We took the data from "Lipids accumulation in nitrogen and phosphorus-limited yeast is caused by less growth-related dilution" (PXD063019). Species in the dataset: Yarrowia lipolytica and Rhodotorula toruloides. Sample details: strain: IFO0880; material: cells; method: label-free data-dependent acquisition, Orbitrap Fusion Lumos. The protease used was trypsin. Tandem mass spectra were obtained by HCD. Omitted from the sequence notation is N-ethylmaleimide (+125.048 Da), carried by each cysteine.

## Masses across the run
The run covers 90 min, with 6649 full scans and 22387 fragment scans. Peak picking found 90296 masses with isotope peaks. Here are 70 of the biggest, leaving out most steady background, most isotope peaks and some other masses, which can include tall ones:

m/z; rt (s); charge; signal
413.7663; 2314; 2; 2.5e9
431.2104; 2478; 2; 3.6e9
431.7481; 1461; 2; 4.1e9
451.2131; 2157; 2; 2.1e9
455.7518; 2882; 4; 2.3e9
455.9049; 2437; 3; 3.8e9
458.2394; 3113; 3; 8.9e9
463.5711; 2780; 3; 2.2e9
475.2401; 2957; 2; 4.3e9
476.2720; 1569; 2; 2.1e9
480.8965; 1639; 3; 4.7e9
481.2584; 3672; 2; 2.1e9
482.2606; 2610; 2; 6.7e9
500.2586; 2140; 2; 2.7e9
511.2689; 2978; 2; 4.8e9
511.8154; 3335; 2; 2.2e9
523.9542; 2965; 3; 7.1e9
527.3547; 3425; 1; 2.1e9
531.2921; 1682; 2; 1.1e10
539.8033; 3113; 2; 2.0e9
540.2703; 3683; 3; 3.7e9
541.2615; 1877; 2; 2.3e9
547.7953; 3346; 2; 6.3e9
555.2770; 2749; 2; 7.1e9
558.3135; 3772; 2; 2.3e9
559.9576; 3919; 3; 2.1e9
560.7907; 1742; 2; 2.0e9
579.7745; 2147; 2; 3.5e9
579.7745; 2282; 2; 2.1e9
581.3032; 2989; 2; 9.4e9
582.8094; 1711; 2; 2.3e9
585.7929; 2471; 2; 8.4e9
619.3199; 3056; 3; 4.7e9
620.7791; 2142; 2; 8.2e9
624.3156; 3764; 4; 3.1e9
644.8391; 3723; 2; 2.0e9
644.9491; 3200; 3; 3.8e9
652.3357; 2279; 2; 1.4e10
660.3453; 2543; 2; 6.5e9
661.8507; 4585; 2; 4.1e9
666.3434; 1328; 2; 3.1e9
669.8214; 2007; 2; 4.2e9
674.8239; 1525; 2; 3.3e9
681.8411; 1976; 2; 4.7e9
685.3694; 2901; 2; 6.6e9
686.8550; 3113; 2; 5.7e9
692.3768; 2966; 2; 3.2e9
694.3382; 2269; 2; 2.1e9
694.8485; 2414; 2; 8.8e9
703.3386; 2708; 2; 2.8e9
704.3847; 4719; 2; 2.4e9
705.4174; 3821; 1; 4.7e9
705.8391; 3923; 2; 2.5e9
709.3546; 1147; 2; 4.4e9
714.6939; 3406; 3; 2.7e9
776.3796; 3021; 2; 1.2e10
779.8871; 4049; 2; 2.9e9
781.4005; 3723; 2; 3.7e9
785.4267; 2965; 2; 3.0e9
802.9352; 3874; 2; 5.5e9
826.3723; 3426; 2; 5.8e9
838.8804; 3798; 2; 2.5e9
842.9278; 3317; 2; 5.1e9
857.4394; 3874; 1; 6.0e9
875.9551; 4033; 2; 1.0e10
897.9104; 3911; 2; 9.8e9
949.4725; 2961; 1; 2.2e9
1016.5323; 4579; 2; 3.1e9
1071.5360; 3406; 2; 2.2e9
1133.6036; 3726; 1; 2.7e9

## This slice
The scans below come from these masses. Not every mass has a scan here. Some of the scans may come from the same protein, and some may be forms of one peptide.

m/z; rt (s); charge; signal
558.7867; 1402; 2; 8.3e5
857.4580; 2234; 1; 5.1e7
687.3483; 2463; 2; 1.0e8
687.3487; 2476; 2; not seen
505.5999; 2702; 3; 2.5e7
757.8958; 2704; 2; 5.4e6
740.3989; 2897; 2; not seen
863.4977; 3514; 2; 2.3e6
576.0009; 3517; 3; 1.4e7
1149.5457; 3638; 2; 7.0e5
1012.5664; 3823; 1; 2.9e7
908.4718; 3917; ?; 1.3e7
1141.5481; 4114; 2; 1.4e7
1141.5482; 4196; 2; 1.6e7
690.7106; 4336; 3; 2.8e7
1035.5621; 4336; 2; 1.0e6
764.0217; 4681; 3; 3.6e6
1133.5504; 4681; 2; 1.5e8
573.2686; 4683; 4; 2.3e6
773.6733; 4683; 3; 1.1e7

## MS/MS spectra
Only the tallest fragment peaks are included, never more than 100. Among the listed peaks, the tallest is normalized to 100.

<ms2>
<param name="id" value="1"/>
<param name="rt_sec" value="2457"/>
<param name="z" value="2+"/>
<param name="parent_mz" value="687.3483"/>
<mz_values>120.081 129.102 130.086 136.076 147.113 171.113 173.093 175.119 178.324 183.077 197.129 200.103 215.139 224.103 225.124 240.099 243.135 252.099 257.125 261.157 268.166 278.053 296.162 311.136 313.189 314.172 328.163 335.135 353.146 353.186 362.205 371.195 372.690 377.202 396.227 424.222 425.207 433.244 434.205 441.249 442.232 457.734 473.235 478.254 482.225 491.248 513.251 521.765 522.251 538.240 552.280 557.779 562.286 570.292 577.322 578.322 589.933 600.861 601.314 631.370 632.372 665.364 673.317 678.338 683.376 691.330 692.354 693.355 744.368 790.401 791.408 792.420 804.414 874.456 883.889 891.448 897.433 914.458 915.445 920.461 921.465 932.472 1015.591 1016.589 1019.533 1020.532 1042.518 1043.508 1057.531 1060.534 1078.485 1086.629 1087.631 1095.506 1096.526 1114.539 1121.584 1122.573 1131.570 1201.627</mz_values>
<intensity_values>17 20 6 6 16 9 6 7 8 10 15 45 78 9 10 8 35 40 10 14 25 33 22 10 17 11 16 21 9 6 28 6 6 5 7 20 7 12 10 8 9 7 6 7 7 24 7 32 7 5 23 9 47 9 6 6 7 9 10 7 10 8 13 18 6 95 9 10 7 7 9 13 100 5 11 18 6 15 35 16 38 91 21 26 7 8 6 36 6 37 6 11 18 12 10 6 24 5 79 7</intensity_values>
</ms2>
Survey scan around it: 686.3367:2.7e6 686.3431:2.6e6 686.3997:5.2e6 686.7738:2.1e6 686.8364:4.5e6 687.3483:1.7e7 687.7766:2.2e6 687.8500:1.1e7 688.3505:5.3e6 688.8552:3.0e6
Peptide: ELAQQIEAETNK, probability 0.99
Source protein: RNA helicase (FGENESH: predicted gene_1.663, A0A0K3C877)
Ions assigned: y1 (147.11); y2 (261.16); y3 (362.21); y4 (491.25); y5 (562.29); y6 (691.33); y7 (804.41); y8 (932.47); y9 (1060.53); y10 (1131.57); b2 (243.14); b3 (314.17); b4 (442.23); b5 (570.29); b6 (683.38); y1-H2O (129.10); y1-NH3 (130.09); y4-H2O (473.24); y6-H2O (673.32); y8-H2O (914.46); y8-NH3 (915.45); y8-H2O²⁺ (457.73); y9-H2O (1042.52); y9-NH3 (1043.51); y9-H2O²⁺ (521.77); y10-NH3 (1114.54); y10-NH3²⁺ (557.78); b2-H2O (225.12); b3-H2O (296.16); b4-H2O (424.22); b4-NH3 (425.21); b5-H2O (552.28); b6-H2O (665.36); b10-NH3 (1096.53); a2 (215.14); int(AQ) (200.10); int(QQ) (257.13); int(LAQ) (313.19); int(AQQ) (328.16); int(QIE-H2O) (353.19); int(QIE) (371.20); int(LAQQ) (441.25)

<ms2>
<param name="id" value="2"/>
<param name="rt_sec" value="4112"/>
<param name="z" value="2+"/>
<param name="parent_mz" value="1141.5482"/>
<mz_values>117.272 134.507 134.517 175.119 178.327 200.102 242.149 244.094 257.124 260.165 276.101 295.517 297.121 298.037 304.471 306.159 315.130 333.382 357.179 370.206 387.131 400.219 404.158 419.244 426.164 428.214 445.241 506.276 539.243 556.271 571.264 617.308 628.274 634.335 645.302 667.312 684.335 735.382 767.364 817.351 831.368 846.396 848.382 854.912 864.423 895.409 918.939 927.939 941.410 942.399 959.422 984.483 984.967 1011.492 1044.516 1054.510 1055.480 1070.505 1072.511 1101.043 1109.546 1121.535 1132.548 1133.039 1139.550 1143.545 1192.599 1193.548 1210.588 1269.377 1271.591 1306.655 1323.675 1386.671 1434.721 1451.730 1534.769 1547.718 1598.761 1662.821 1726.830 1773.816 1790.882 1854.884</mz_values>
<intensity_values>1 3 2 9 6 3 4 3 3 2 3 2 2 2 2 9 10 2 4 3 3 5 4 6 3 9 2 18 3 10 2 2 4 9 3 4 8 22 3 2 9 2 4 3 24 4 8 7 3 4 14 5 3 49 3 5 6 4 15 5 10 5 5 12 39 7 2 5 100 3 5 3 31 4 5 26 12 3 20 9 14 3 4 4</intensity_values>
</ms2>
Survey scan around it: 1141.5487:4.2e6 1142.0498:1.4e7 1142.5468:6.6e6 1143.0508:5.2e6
Peptide: AAGDLQQM[+15.9949]QIAQFETQSLMR, probability 0.99
Source protein: 60Kd inner membrane protein-domain containing protein (FGENESH: predicted gene_13.25, A0A0K3CL17)
Ions assigned: y1 (175.12); y2 (306.16); y3 (419.24); y4 (506.28); y5 (634.34); y6 (735.38); y7 (864.42); y8 (1011.49); y9 (1139.55); y10 (1210.59); y11 (1323.68); y12 (1451.73); y13 (1598.76); y14 (1726.83); y15 (1854.88); y15²⁺ (927.94); y16²⁺ (984.48); y18²⁺ (1070.51); b3 (200.10); b4 (315.13); b5 (428.21); b6 (556.27); b7 (684.34); b8 (831.37); b9 (959.42); b10 (1072.51); b11 (1143.55); b12 (1271.59); b14 (1547.72); y5-NH3 (617.31); y9-H2O (1121.54); y10-NH3 (1193.55); y11-NH3 (1306.66); y12-NH3 (1434.72); y13-CH4SO (1534.77); y14-CH4SO (1662.82); y14-H2O²⁺ (854.91); y15-CH4SO (1790.88); y15-H2O²⁺ (918.94); b4-H2O (297.12); b6-NH3 (539.24); b7-NH3 (667.31); b8-CH4SO (767.36); b9-H2O (941.41); b9-NH3 (942.40); b10-H2O (1054.51); b10-NH3 (1055.48); a5 (400.22); a10 (1044.52); parent-CH4SO²⁺ (1109.55); parent-H2O²⁺ (1132.55); parent-NH3²⁺ (1133.04); int(LQ) (242.15); int(AGD) (244.09); int(QQ) (257.12); int(QM[+15.9949]) (276.10); int(DLQ) (357.18); int(LQQ) (370.21); int(QQM[+15.9949]) (404.16)

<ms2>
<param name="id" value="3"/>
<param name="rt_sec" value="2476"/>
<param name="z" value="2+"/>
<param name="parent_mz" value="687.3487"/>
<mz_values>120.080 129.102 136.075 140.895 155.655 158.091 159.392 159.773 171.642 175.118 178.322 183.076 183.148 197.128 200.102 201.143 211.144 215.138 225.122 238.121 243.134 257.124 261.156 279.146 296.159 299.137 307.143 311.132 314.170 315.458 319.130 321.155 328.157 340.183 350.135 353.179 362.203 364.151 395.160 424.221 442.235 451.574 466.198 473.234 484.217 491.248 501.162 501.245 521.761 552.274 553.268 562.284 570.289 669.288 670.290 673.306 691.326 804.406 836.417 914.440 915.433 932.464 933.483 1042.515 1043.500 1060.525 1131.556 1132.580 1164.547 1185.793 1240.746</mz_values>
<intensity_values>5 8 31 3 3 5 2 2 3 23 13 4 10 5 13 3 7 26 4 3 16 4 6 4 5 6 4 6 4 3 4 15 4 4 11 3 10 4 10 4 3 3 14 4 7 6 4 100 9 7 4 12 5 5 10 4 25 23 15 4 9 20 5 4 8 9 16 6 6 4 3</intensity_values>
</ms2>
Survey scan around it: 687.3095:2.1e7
Same precursor as scan 1 and at about the same time. Recurring here: that scan's y3, y4, y5, y6, y7, y8, y9 and y10.
Peptide: ELAQQIEAETNK, probability 0.99
Source protein: RNA helicase (FGENESH: predicted gene_1.663, A0A0K3C877)
Ions assigned: y2 (261.16); y3 (362.20); y4 (491.25); y5 (562.28); y6 (691.33); y7 (804.41); y8 (932.46); y9 (1060.53); y10 (1131.56); b2 (243.13); b3 (314.17); b4 (442.24); b5 (570.29); y1-H2O (129.10); y4-H2O (473.23); y6-H2O (673.31); y8-NH3 (915.43); y9-H2O (1042.52); y9-NH3 (1043.50); y9-H2O²⁺ (521.76); b2-H2O (225.12); b3-H2O (296.16); b4-H2O (424.22); b5-H2O (552.27); b5-NH3 (553.27); a2 (215.14)

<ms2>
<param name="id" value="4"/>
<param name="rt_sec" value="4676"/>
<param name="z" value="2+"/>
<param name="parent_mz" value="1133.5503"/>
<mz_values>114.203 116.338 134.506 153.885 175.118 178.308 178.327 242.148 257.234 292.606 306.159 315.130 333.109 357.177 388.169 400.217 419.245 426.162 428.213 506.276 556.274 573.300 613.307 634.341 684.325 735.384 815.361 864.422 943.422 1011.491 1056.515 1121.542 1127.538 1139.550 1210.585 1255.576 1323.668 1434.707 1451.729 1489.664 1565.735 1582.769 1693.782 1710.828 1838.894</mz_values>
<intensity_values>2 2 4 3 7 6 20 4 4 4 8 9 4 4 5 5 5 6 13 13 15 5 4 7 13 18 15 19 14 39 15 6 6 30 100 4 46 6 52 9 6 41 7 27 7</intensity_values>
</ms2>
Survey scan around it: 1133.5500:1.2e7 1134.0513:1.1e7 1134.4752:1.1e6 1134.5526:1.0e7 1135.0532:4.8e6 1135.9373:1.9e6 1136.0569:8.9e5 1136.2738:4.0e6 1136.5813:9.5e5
Compared with scan 2, this peptide measures about 16.00 Da lighter. Recurring here: scan 2's y5, y6, y7, y8, y9, y10, y11 and y12. Shifted by that mass: that scan's b8 to 815.36, b9 to 943.42, b10 to 1056.52, b11 to 1127.54, y13 to 1582.77.
Peptide: AAGDLQQMQIAQFETQSLMR, probability 0.99
Source protein: 60Kd inner membrane protein-domain containing protein (FGENESH: predicted gene_13.25, A0A0K3CL17)
Ions assigned: y1 (175.12); y2 (306.16); y3 (419.25); y4 (506.28); y5 (634.34); y6 (735.38); y7 (864.42); y8 (1011.49); y9 (1139.55); y10 (1210.59); y11 (1323.67); y12 (1451.73); y13 (1582.77); y14 (1710.83); y15 (1838.89); b4 (315.13); b5 (428.21); b6 (556.27); b7 (684.33); b8 (815.36); b9 (943.42); b10 (1056.52); b11 (1127.54); y9-H2O (1121.54); y12-NH3 (1434.71); y13-NH3 (1565.74); y14-NH3 (1693.78); a5 (400.22); int(LQ) (242.15); int(DLQ) (357.18)

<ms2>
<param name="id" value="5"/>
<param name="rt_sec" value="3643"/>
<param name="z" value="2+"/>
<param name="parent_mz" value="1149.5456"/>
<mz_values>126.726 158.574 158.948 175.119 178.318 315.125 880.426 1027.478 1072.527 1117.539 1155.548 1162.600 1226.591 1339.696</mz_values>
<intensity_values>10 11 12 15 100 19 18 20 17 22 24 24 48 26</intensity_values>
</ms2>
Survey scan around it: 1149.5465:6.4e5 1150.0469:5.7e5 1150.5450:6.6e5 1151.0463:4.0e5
Against scan 2, the neutral mass is about 15.99 Da heavier. The peaks in common include scan 2's b4, b10 and y1. Moved by the same mass: scan 2's y7 to 880.43, y8 to 1027.48, y9 to 1155.55, y10 to 1226.59.
Peptide: AAGDLQQM[+15.9949]QIAQFETQSLM[+15.9949]R, probability 0.90
Source protein: 60Kd inner membrane protein-domain containing protein (FGENESH: predicted gene_13.25, A0A0K3CL17)
Ions assigned: y1 (175.12); y7 (880.43); y8 (1027.48); y9 (1155.55); y10 (1226.59); b4 (315.13); b10 (1072.53)

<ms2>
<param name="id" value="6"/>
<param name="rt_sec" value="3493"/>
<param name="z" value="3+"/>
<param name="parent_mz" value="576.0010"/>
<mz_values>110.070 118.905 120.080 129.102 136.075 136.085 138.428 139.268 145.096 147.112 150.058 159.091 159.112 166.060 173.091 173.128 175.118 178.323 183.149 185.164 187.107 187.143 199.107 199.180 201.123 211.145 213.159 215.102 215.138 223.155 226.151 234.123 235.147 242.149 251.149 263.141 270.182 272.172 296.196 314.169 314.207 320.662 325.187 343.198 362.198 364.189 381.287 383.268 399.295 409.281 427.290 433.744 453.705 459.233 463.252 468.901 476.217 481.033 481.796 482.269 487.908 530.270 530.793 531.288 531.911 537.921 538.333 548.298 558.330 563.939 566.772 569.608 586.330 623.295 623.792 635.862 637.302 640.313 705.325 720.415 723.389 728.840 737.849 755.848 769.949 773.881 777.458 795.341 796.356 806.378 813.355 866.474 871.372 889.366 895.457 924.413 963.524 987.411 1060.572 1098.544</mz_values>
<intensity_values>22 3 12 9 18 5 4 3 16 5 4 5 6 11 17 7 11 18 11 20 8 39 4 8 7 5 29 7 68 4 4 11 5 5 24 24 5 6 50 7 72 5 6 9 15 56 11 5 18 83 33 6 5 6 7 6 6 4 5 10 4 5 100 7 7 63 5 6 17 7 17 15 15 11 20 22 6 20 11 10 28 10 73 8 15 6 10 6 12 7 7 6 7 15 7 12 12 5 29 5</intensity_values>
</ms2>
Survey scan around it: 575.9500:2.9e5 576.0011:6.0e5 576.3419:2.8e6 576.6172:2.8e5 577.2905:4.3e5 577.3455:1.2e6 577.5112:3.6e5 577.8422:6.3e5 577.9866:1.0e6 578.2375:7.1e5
Peptide: TALGIPIPPPKPQPGDK, probability 0.90
Source protein: 60Kd inner membrane protein-domain containing protein (FGENESH: predicted gene_13.25, A0A0K3CL17)
Ions assigned: y1 (147.11); y8 (866.47); y8²⁺ (433.74); y9 (963.52); y9²⁺ (482.27); y10 (1060.57); y10²⁺ (530.79); y12²⁺ (635.86); y15²⁺ (777.46); b2 (173.09); b4 (343.20); y1-H2O (129.10); b4-H2O (325.19); a2 (145.10)

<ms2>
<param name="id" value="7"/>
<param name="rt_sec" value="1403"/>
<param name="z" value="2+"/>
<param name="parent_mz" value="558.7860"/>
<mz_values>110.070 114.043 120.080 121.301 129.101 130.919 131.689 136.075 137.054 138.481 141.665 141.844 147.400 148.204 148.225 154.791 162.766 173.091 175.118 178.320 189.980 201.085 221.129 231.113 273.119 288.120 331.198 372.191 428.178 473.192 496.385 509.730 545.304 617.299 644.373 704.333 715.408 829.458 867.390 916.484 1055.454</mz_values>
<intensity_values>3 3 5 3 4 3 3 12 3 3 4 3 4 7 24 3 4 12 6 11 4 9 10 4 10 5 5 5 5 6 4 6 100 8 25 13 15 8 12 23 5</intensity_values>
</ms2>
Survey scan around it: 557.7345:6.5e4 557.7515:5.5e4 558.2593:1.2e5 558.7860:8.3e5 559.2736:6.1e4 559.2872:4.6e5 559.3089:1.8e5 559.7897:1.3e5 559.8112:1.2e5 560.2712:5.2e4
Peptide: AESNAVPSSVR, probability 0.99
Source protein: 60Kd inner membrane protein-domain containing protein (FGENESH: predicted gene_13.25, A0A0K3CL17)
Ions assigned: y1 (175.12); y5 (545.30); y6 (644.37); y7 (715.41); y8 (829.46); y9 (916.48); b2 (201.09); b3 (288.12); b5 (473.19); a2 (173.09); int(SNA) (273.12)

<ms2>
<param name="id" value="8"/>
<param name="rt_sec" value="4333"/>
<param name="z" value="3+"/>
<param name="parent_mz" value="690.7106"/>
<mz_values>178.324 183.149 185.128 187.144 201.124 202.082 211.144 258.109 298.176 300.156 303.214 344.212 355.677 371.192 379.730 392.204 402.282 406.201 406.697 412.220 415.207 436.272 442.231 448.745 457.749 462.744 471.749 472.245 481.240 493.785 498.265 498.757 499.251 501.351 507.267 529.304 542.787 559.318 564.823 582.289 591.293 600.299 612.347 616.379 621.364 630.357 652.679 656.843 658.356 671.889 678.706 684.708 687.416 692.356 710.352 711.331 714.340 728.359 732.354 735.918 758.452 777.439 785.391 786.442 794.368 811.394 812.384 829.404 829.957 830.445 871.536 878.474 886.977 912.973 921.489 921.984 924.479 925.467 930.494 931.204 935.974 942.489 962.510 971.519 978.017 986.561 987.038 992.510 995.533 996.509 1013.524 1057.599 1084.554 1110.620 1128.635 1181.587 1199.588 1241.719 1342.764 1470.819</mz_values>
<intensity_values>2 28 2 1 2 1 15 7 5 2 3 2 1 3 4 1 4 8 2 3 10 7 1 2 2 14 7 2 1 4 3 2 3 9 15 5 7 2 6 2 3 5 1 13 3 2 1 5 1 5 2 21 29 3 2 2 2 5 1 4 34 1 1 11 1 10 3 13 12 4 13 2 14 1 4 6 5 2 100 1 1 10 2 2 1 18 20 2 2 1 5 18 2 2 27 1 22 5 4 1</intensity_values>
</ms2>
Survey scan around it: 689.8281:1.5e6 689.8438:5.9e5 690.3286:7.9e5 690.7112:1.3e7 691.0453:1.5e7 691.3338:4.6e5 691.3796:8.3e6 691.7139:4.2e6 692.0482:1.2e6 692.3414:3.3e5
Peptide: PLSNSTQTIAADLAADVVRK, probability 0.99
Source protein: 60Kd inner membrane protein-domain containing protein (FGENESH: predicted gene_13.25, A0A0K3CL17)
Ions assigned: y2 (303.21); y3 (402.28); y4 (501.35); y5 (616.38); y6 (687.42); y6²⁺ (344.21); y7 (758.45); y7²⁺ (379.73); y8 (871.54); y8²⁺ (436.27); y9 (986.56); y9²⁺ (493.79); y10 (1057.60); y10²⁺ (529.30); y11 (1128.64); y11²⁺ (564.82); y12 (1241.72); y12²⁺ (621.36); y13 (1342.76); y13²⁺ (671.89); y14 (1470.82); y14²⁺ (735.92); y15²⁺ (786.44); y16²⁺ (829.96); y17²⁺ (886.98); y18²⁺ (930.49); y19²⁺ (987.04); y19³⁺ (658.36); b2 (211.14); b3 (298.18); b4 (412.22); b5 (499.25); b6 (600.30); b7 (728.36); b8 (829.40); b9 (942.49); b10 (1013.52); b11 (1084.55); b12 (1199.59); b19²⁺ (962.51); y11-H2O (1110.62); y15-H2O²⁺ (777.44); y17-NH3²⁺ (878.47); y18-H2O²⁺ (921.49); y18-NH3²⁺ (921.98); b5-H2O (481.24); b6-H2O (582.29); b7-H2O (710.35); b7-NH3 (711.33); b8-H2O (811.39); b8-NH3 (812.38); b9-H2O (924.48); b9-NH3 (925.47); b10-NH3 (996.51); b12-H2O (1181.59); a2 (183.15); parent-H2O³⁺ (684.71); int(IA) (185.13); int(LS) (201.12); int(SN) (202.08); int(AAD) (258.11); int(ADL) (300.16); int(IAAD) (371.19)

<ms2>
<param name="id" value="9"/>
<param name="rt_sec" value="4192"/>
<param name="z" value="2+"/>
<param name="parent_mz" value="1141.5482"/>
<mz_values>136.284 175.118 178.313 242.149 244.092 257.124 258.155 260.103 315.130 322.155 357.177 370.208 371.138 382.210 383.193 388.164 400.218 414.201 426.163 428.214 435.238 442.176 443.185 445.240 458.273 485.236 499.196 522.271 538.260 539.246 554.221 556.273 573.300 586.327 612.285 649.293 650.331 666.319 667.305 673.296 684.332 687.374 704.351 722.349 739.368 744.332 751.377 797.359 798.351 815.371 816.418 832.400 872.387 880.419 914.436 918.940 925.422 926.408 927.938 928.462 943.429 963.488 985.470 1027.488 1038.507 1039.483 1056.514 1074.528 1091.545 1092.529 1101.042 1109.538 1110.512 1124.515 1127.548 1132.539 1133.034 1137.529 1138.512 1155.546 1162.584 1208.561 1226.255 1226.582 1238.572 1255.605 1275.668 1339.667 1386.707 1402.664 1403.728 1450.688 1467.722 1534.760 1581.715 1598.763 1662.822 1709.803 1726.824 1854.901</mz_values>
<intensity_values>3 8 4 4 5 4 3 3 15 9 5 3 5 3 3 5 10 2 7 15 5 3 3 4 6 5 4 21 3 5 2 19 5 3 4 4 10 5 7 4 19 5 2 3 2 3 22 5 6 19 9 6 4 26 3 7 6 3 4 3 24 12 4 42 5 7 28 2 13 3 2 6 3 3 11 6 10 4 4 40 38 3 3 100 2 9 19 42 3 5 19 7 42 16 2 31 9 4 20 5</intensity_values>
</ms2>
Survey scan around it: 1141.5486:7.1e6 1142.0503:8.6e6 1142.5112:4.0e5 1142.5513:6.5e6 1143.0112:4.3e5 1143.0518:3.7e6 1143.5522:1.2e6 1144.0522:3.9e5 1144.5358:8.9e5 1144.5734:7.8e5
Same precursor as scan 2. A modification may sit on another residue here, which would move the fragments between the two sites. Shared peaks include scan 2's b4, b5, b6, b7, y1, y13, y14 and y15²⁺.
Peptide: AAGDLQQMQIAQFETQSLM[+15.9949]R, probability 0.99
Source protein: 60Kd inner membrane protein-domain containing protein (FGENESH: predicted gene_13.25, A0A0K3CL17)
Ions assigned: y1 (175.12); y2 (322.16); y3 (435.24); y4 (522.27); y5 (650.33); y6 (751.38); y7 (880.42); y8 (1027.49); y9 (1155.55); y10 (1226.58); y11 (1339.67); y12 (1467.72); y13 (1598.76); y14 (1726.82); y15²⁺ (927.94); b4 (315.13); b5 (428.21); b6 (556.27); b7 (684.33); b8 (815.37); b9 (943.43); b10 (1056.51); b11 (1127.55); b12 (1255.61); y2-CH4SO (258.16); y4-CH4SO (458.27); y5-CH4SO (586.33); y6-CH4SO (687.37); y7-CH4SO (816.42); y8-CH4SO (963.49); y9-CH4SO (1091.55); y9-H2O (1137.53); y9-NH3 (1138.51); y10-CH4SO (1162.58); y10-H2O (1208.56); y11-CH4SO (1275.67); y12-CH4SO (1403.73); y12-NH3 (1450.69); y13-CH4SO (1534.76); y14-CH4SO (1662.82); y14-NH3 (1709.80); y15-H2O²⁺ (918.94); b6-H2O (538.26); b6-NH3 (539.25); b7-H2O (666.32); b7-NH3 (667.31); b8-H2O (797.36); b8-NH3 (798.35); b9-H2O (925.42); b9-NH3 (926.41); b10-H2O (1038.51); b10-NH3 (1039.48); b11-H2O (1109.54); b12-NH3 (1238.57); a5 (400.22); parent-H2O²⁺ (1132.54); parent-NH3²⁺ (1133.03); int(LQ) (242.15); int(AGD) (244.09); int(QQ) (257.12); int(DLQ) (357.18); int(LQQ) (370.21); int(QQM) (388.16); int(GDLQ) (414.20); int(DLQQ) (485.24)

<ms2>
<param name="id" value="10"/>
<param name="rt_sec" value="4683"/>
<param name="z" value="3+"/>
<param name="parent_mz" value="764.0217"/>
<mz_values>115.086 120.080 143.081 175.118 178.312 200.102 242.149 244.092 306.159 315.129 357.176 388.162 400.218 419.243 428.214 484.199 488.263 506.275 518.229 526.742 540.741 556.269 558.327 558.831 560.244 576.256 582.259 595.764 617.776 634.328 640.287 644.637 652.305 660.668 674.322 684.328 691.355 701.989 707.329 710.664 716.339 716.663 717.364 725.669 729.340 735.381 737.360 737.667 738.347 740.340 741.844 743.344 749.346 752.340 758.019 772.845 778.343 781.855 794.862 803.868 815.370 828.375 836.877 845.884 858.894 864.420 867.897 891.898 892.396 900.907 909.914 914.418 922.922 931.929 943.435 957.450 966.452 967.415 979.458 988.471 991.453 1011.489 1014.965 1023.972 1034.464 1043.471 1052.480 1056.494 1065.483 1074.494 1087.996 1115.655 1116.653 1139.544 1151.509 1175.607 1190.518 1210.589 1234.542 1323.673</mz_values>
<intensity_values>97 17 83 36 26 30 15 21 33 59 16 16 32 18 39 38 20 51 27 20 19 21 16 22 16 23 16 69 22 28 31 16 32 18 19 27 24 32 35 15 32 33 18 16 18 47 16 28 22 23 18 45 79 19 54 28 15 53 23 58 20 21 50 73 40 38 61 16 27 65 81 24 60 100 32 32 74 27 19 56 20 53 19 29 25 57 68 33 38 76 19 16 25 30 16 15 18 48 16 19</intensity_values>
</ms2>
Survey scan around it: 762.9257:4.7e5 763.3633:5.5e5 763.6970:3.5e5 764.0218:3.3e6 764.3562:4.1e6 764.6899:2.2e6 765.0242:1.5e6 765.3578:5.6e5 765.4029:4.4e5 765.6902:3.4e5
Peptide: unassigned

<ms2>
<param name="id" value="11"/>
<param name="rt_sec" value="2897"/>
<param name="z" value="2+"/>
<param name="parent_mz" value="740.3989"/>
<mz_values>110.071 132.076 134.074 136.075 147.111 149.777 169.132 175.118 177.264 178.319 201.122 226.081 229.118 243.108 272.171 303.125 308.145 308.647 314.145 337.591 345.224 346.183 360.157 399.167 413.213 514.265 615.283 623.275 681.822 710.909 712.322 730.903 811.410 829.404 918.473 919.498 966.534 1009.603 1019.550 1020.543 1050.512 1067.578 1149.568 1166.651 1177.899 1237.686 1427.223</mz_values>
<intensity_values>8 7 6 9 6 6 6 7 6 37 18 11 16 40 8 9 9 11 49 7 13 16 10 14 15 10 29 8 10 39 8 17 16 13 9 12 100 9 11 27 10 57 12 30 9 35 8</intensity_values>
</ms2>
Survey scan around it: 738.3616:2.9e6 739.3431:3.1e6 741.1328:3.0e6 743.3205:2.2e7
Peptide: NQAVTPPVAAAN[+0.9840]GLR, probability 0.95
Source protein: 60Kd inner membrane protein-domain containing protein (FGENESH: predicted gene_13.25, A0A0K3CL17)
Ions assigned: y1 (175.12); y3 (345.22); y10 (966.53); y11 (1067.58); y12 (1166.65); y13 (1237.69); b2 (243.11); b3 (314.15); b4 (413.21); b5 (514.27); b11 (1020.54); b2-NH3 (226.08); int(VT) (201.12)

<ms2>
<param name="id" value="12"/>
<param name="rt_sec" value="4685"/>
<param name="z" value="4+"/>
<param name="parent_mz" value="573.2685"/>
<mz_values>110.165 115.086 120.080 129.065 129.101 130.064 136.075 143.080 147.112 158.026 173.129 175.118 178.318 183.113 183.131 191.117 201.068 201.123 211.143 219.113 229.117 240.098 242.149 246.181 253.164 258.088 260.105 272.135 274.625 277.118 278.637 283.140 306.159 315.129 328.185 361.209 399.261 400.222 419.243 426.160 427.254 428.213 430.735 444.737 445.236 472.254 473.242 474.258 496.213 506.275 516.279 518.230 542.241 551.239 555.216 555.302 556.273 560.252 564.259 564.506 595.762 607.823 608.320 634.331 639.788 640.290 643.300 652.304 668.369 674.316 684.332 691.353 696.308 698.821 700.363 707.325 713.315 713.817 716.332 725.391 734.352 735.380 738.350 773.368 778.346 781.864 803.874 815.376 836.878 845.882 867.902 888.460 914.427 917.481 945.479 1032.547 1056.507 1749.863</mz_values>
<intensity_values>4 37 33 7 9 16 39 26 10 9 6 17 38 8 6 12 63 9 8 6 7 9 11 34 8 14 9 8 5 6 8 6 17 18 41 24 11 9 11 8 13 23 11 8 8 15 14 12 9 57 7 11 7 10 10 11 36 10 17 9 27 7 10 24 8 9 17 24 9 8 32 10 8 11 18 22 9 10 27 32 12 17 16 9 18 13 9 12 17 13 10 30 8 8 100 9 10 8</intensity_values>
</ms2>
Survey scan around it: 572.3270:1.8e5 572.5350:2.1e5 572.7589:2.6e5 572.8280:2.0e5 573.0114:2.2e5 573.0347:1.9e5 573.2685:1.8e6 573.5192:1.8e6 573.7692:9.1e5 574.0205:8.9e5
Against scan 4, the neutral mass is about 23.96 Da heavier. The peaks in common include scan 4's b8, b10, y1, y2, y3, y4, y5 and y6.
Peptide: AAGDLQQMQIAQFETQSLMR with an aluminium ion in place of three protons (+23.958 Da); the site is not settled, probability 0.90
Source protein: 60Kd inner membrane protein-domain containing protein (FGENESH: predicted gene_13.25, A0A0K3CL17)
Ions assigned: y1 (175.12); y2 (306.16); y3 (419.24); y4 (506.28); y5 (634.33); y6 (735.38); y8²⁺ (518.23); y11²⁺ (674.32); y12²⁺ (738.35); y13²⁺ (803.87); y14²⁺ (867.90); b2 (143.08); b4 (315.13); b5 (428.21); b6 (556.27); b7 (684.33); b8 (815.38); b10 (1056.51); a2 (115.09); Imm-F (120.08)

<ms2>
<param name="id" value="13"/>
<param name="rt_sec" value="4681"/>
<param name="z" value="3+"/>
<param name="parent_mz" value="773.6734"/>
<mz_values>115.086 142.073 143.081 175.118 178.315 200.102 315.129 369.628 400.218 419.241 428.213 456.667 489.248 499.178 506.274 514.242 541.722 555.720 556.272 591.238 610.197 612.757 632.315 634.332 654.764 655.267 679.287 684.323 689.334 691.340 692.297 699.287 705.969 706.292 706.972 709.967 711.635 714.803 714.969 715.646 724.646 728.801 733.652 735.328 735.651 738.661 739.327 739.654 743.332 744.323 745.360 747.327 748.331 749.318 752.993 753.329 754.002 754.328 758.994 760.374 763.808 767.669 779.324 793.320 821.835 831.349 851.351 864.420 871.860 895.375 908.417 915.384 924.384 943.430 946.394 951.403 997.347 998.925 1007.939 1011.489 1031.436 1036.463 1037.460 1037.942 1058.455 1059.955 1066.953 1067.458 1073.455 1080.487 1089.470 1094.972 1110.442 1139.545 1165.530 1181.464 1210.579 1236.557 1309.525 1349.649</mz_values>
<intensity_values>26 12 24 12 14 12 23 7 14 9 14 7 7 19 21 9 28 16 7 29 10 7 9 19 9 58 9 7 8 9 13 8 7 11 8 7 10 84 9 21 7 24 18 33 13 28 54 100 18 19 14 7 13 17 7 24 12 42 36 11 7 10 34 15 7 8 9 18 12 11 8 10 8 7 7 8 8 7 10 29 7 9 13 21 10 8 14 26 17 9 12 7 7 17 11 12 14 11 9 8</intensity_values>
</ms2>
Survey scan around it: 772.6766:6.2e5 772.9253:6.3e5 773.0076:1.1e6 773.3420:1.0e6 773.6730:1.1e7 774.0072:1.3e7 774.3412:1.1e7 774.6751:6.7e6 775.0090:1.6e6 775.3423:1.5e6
Peptide: none found

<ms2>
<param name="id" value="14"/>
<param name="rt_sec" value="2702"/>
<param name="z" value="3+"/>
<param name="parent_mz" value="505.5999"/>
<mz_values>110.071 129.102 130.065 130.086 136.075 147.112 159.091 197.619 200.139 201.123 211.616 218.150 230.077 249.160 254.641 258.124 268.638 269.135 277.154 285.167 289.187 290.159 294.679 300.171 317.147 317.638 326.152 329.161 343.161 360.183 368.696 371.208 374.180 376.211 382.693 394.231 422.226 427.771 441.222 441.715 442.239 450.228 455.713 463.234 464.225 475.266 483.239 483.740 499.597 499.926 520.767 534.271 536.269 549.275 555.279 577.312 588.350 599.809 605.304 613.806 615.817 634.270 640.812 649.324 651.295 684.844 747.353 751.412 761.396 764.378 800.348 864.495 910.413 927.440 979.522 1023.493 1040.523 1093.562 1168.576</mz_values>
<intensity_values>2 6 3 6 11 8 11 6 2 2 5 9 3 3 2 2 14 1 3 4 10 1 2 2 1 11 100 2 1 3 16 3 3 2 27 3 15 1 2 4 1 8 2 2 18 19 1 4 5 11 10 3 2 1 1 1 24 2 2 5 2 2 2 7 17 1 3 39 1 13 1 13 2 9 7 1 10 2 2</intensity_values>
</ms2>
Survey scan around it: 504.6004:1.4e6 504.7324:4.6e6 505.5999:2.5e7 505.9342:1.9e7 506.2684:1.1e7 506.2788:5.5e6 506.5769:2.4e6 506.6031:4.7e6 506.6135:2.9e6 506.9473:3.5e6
Peptide: RQHNDLYLWAAK, probability 0.99
Source protein: Putative ribosomal large subunit assembly and maintenance-related protein (AAT19DRAFT_13482, A0A2T0AEM7)
Ions assigned: y1 (147.11); y2 (218.15); y3 (289.19); y4 (475.27); y5 (588.35); y5²⁺ (294.68); y6 (751.41); y6²⁺ (376.21); y7 (864.50); y8 (979.52); y9 (1093.56); y10²⁺ (615.82); b2 (285.17); b3 (422.23); b3²⁺ (211.62); b4 (536.27); b4²⁺ (268.64); b5 (651.30); b5²⁺ (326.15); b6 (764.38); b6²⁺ (382.69); b7 (927.44); b7²⁺ (464.23); b8 (1040.52); b8²⁺ (520.77); b9²⁺ (613.81); b10²⁺ (649.32); b11²⁺ (684.84); y1-H2O (129.10); y1-NH3 (130.09); y2-H2O (200.14); y2-NH3 (201.12); b5-NH3 (634.27); b5-H2O²⁺ (317.15); b5-NH3²⁺ (317.64); b6-NH3 (747.35); b6-NH3²⁺ (374.18); b7-NH3 (910.41); b7-NH3²⁺ (455.71); b8-NH3 (1023.49); b10-NH3²⁺ (640.81); a3 (394.23); parent-H2O³⁺ (499.60); parent-NH3³⁺ (499.93); int(ND) (230.08); int(LY-CO) (249.16); int(WA) (258.12); int(LY) (277.15); int(LW) (300.17); int(WAA) (329.16); int(NDL) (343.16); int(LWA) (371.21); int(YLW) (463.23); int(YLWA) (534.27); Imm-H (110.07); Imm-Y (136.08); Imm-W (159.09)

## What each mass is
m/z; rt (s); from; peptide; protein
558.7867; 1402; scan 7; AESNAVPSSVR; 60Kd inner membrane protein-domain containing protein (A0A0K3CL17)
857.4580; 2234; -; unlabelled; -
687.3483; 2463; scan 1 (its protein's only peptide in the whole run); ELAQQIEAETNK; RNA helicase (A0A0K3C877) (rests on one peptide)
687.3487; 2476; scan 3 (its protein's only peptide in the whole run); ELAQQIEAETNK; RNA helicase (A0A0K3C877) (rests on one peptide)
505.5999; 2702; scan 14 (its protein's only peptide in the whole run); RQHNDLYLWAAK; Putative ribosomal large subunit assembly and maintenance-related protein (A0A2T0AEM7) (rests on one peptide)
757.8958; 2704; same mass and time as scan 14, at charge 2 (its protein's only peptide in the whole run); RQHNDLYLWAAK; Putative ribosomal large subunit assembly and maintenance-related protein (A0A2T0AEM7) (rests on one peptide)
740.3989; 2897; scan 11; NQAVTPPVAAAN[+0.9840]GLR; 60Kd inner membrane protein-domain containing protein (A0A0K3CL17)
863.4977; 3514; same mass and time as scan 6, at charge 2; TALGIPIPPPKPQPGDK; 60Kd inner membrane protein-domain containing protein (A0A0K3CL17)
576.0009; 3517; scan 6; TALGIPIPPPKPQPGDK; 60Kd inner membrane protein-domain containing protein (A0A0K3CL17)
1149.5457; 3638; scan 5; AAGDLQQM[+15.9949]QIAQFETQSLM[+15.9949]R; 60Kd inner membrane protein-domain containing protein (A0A0K3CL17)
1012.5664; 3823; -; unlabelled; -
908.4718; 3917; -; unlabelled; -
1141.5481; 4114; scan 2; AAGDLQQM[+15.9949]QIAQFETQSLMR; 60Kd inner membrane protein-domain containing protein (A0A0K3CL17)
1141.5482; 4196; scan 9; AAGDLQQMQIAQFETQSLM[+15.9949]R; 60Kd inner membrane protein-domain containing protein (A0A0K3CL17)
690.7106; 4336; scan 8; PLSNSTQTIAADLAADVVRK; 60Kd inner membrane protein-domain containing protein (A0A0K3CL17)
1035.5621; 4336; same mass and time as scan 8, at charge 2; PLSNSTQTIAADLAADVVRK; 60Kd inner membrane protein-domain containing protein (A0A0K3CL17)
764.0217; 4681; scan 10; unlabelled; -
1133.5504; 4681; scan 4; AAGDLQQMQIAQFETQSLMR; 60Kd inner membrane protein-domain containing protein (A0A0K3CL17)
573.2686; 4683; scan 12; AAGDLQQMQIAQFETQSLMR plus an aluminium ion in place of three protons (+23.958 Da), site not determined; 60Kd inner membrane protein-domain containing protein (A0A0K3CL17)
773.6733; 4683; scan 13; unlabelled; -

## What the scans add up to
- Scans 2, 4, 5, 6, 7, 8, 9, 11 and 12: 5 peptides of 60Kd inner membrane protein-domain containing protein (FGENESH: predicted gene_13.25, A0A0K3CL17). These scans cover residues 245-264, 399-415, 463-477, 483-502 and 525-535 of its 558 residues.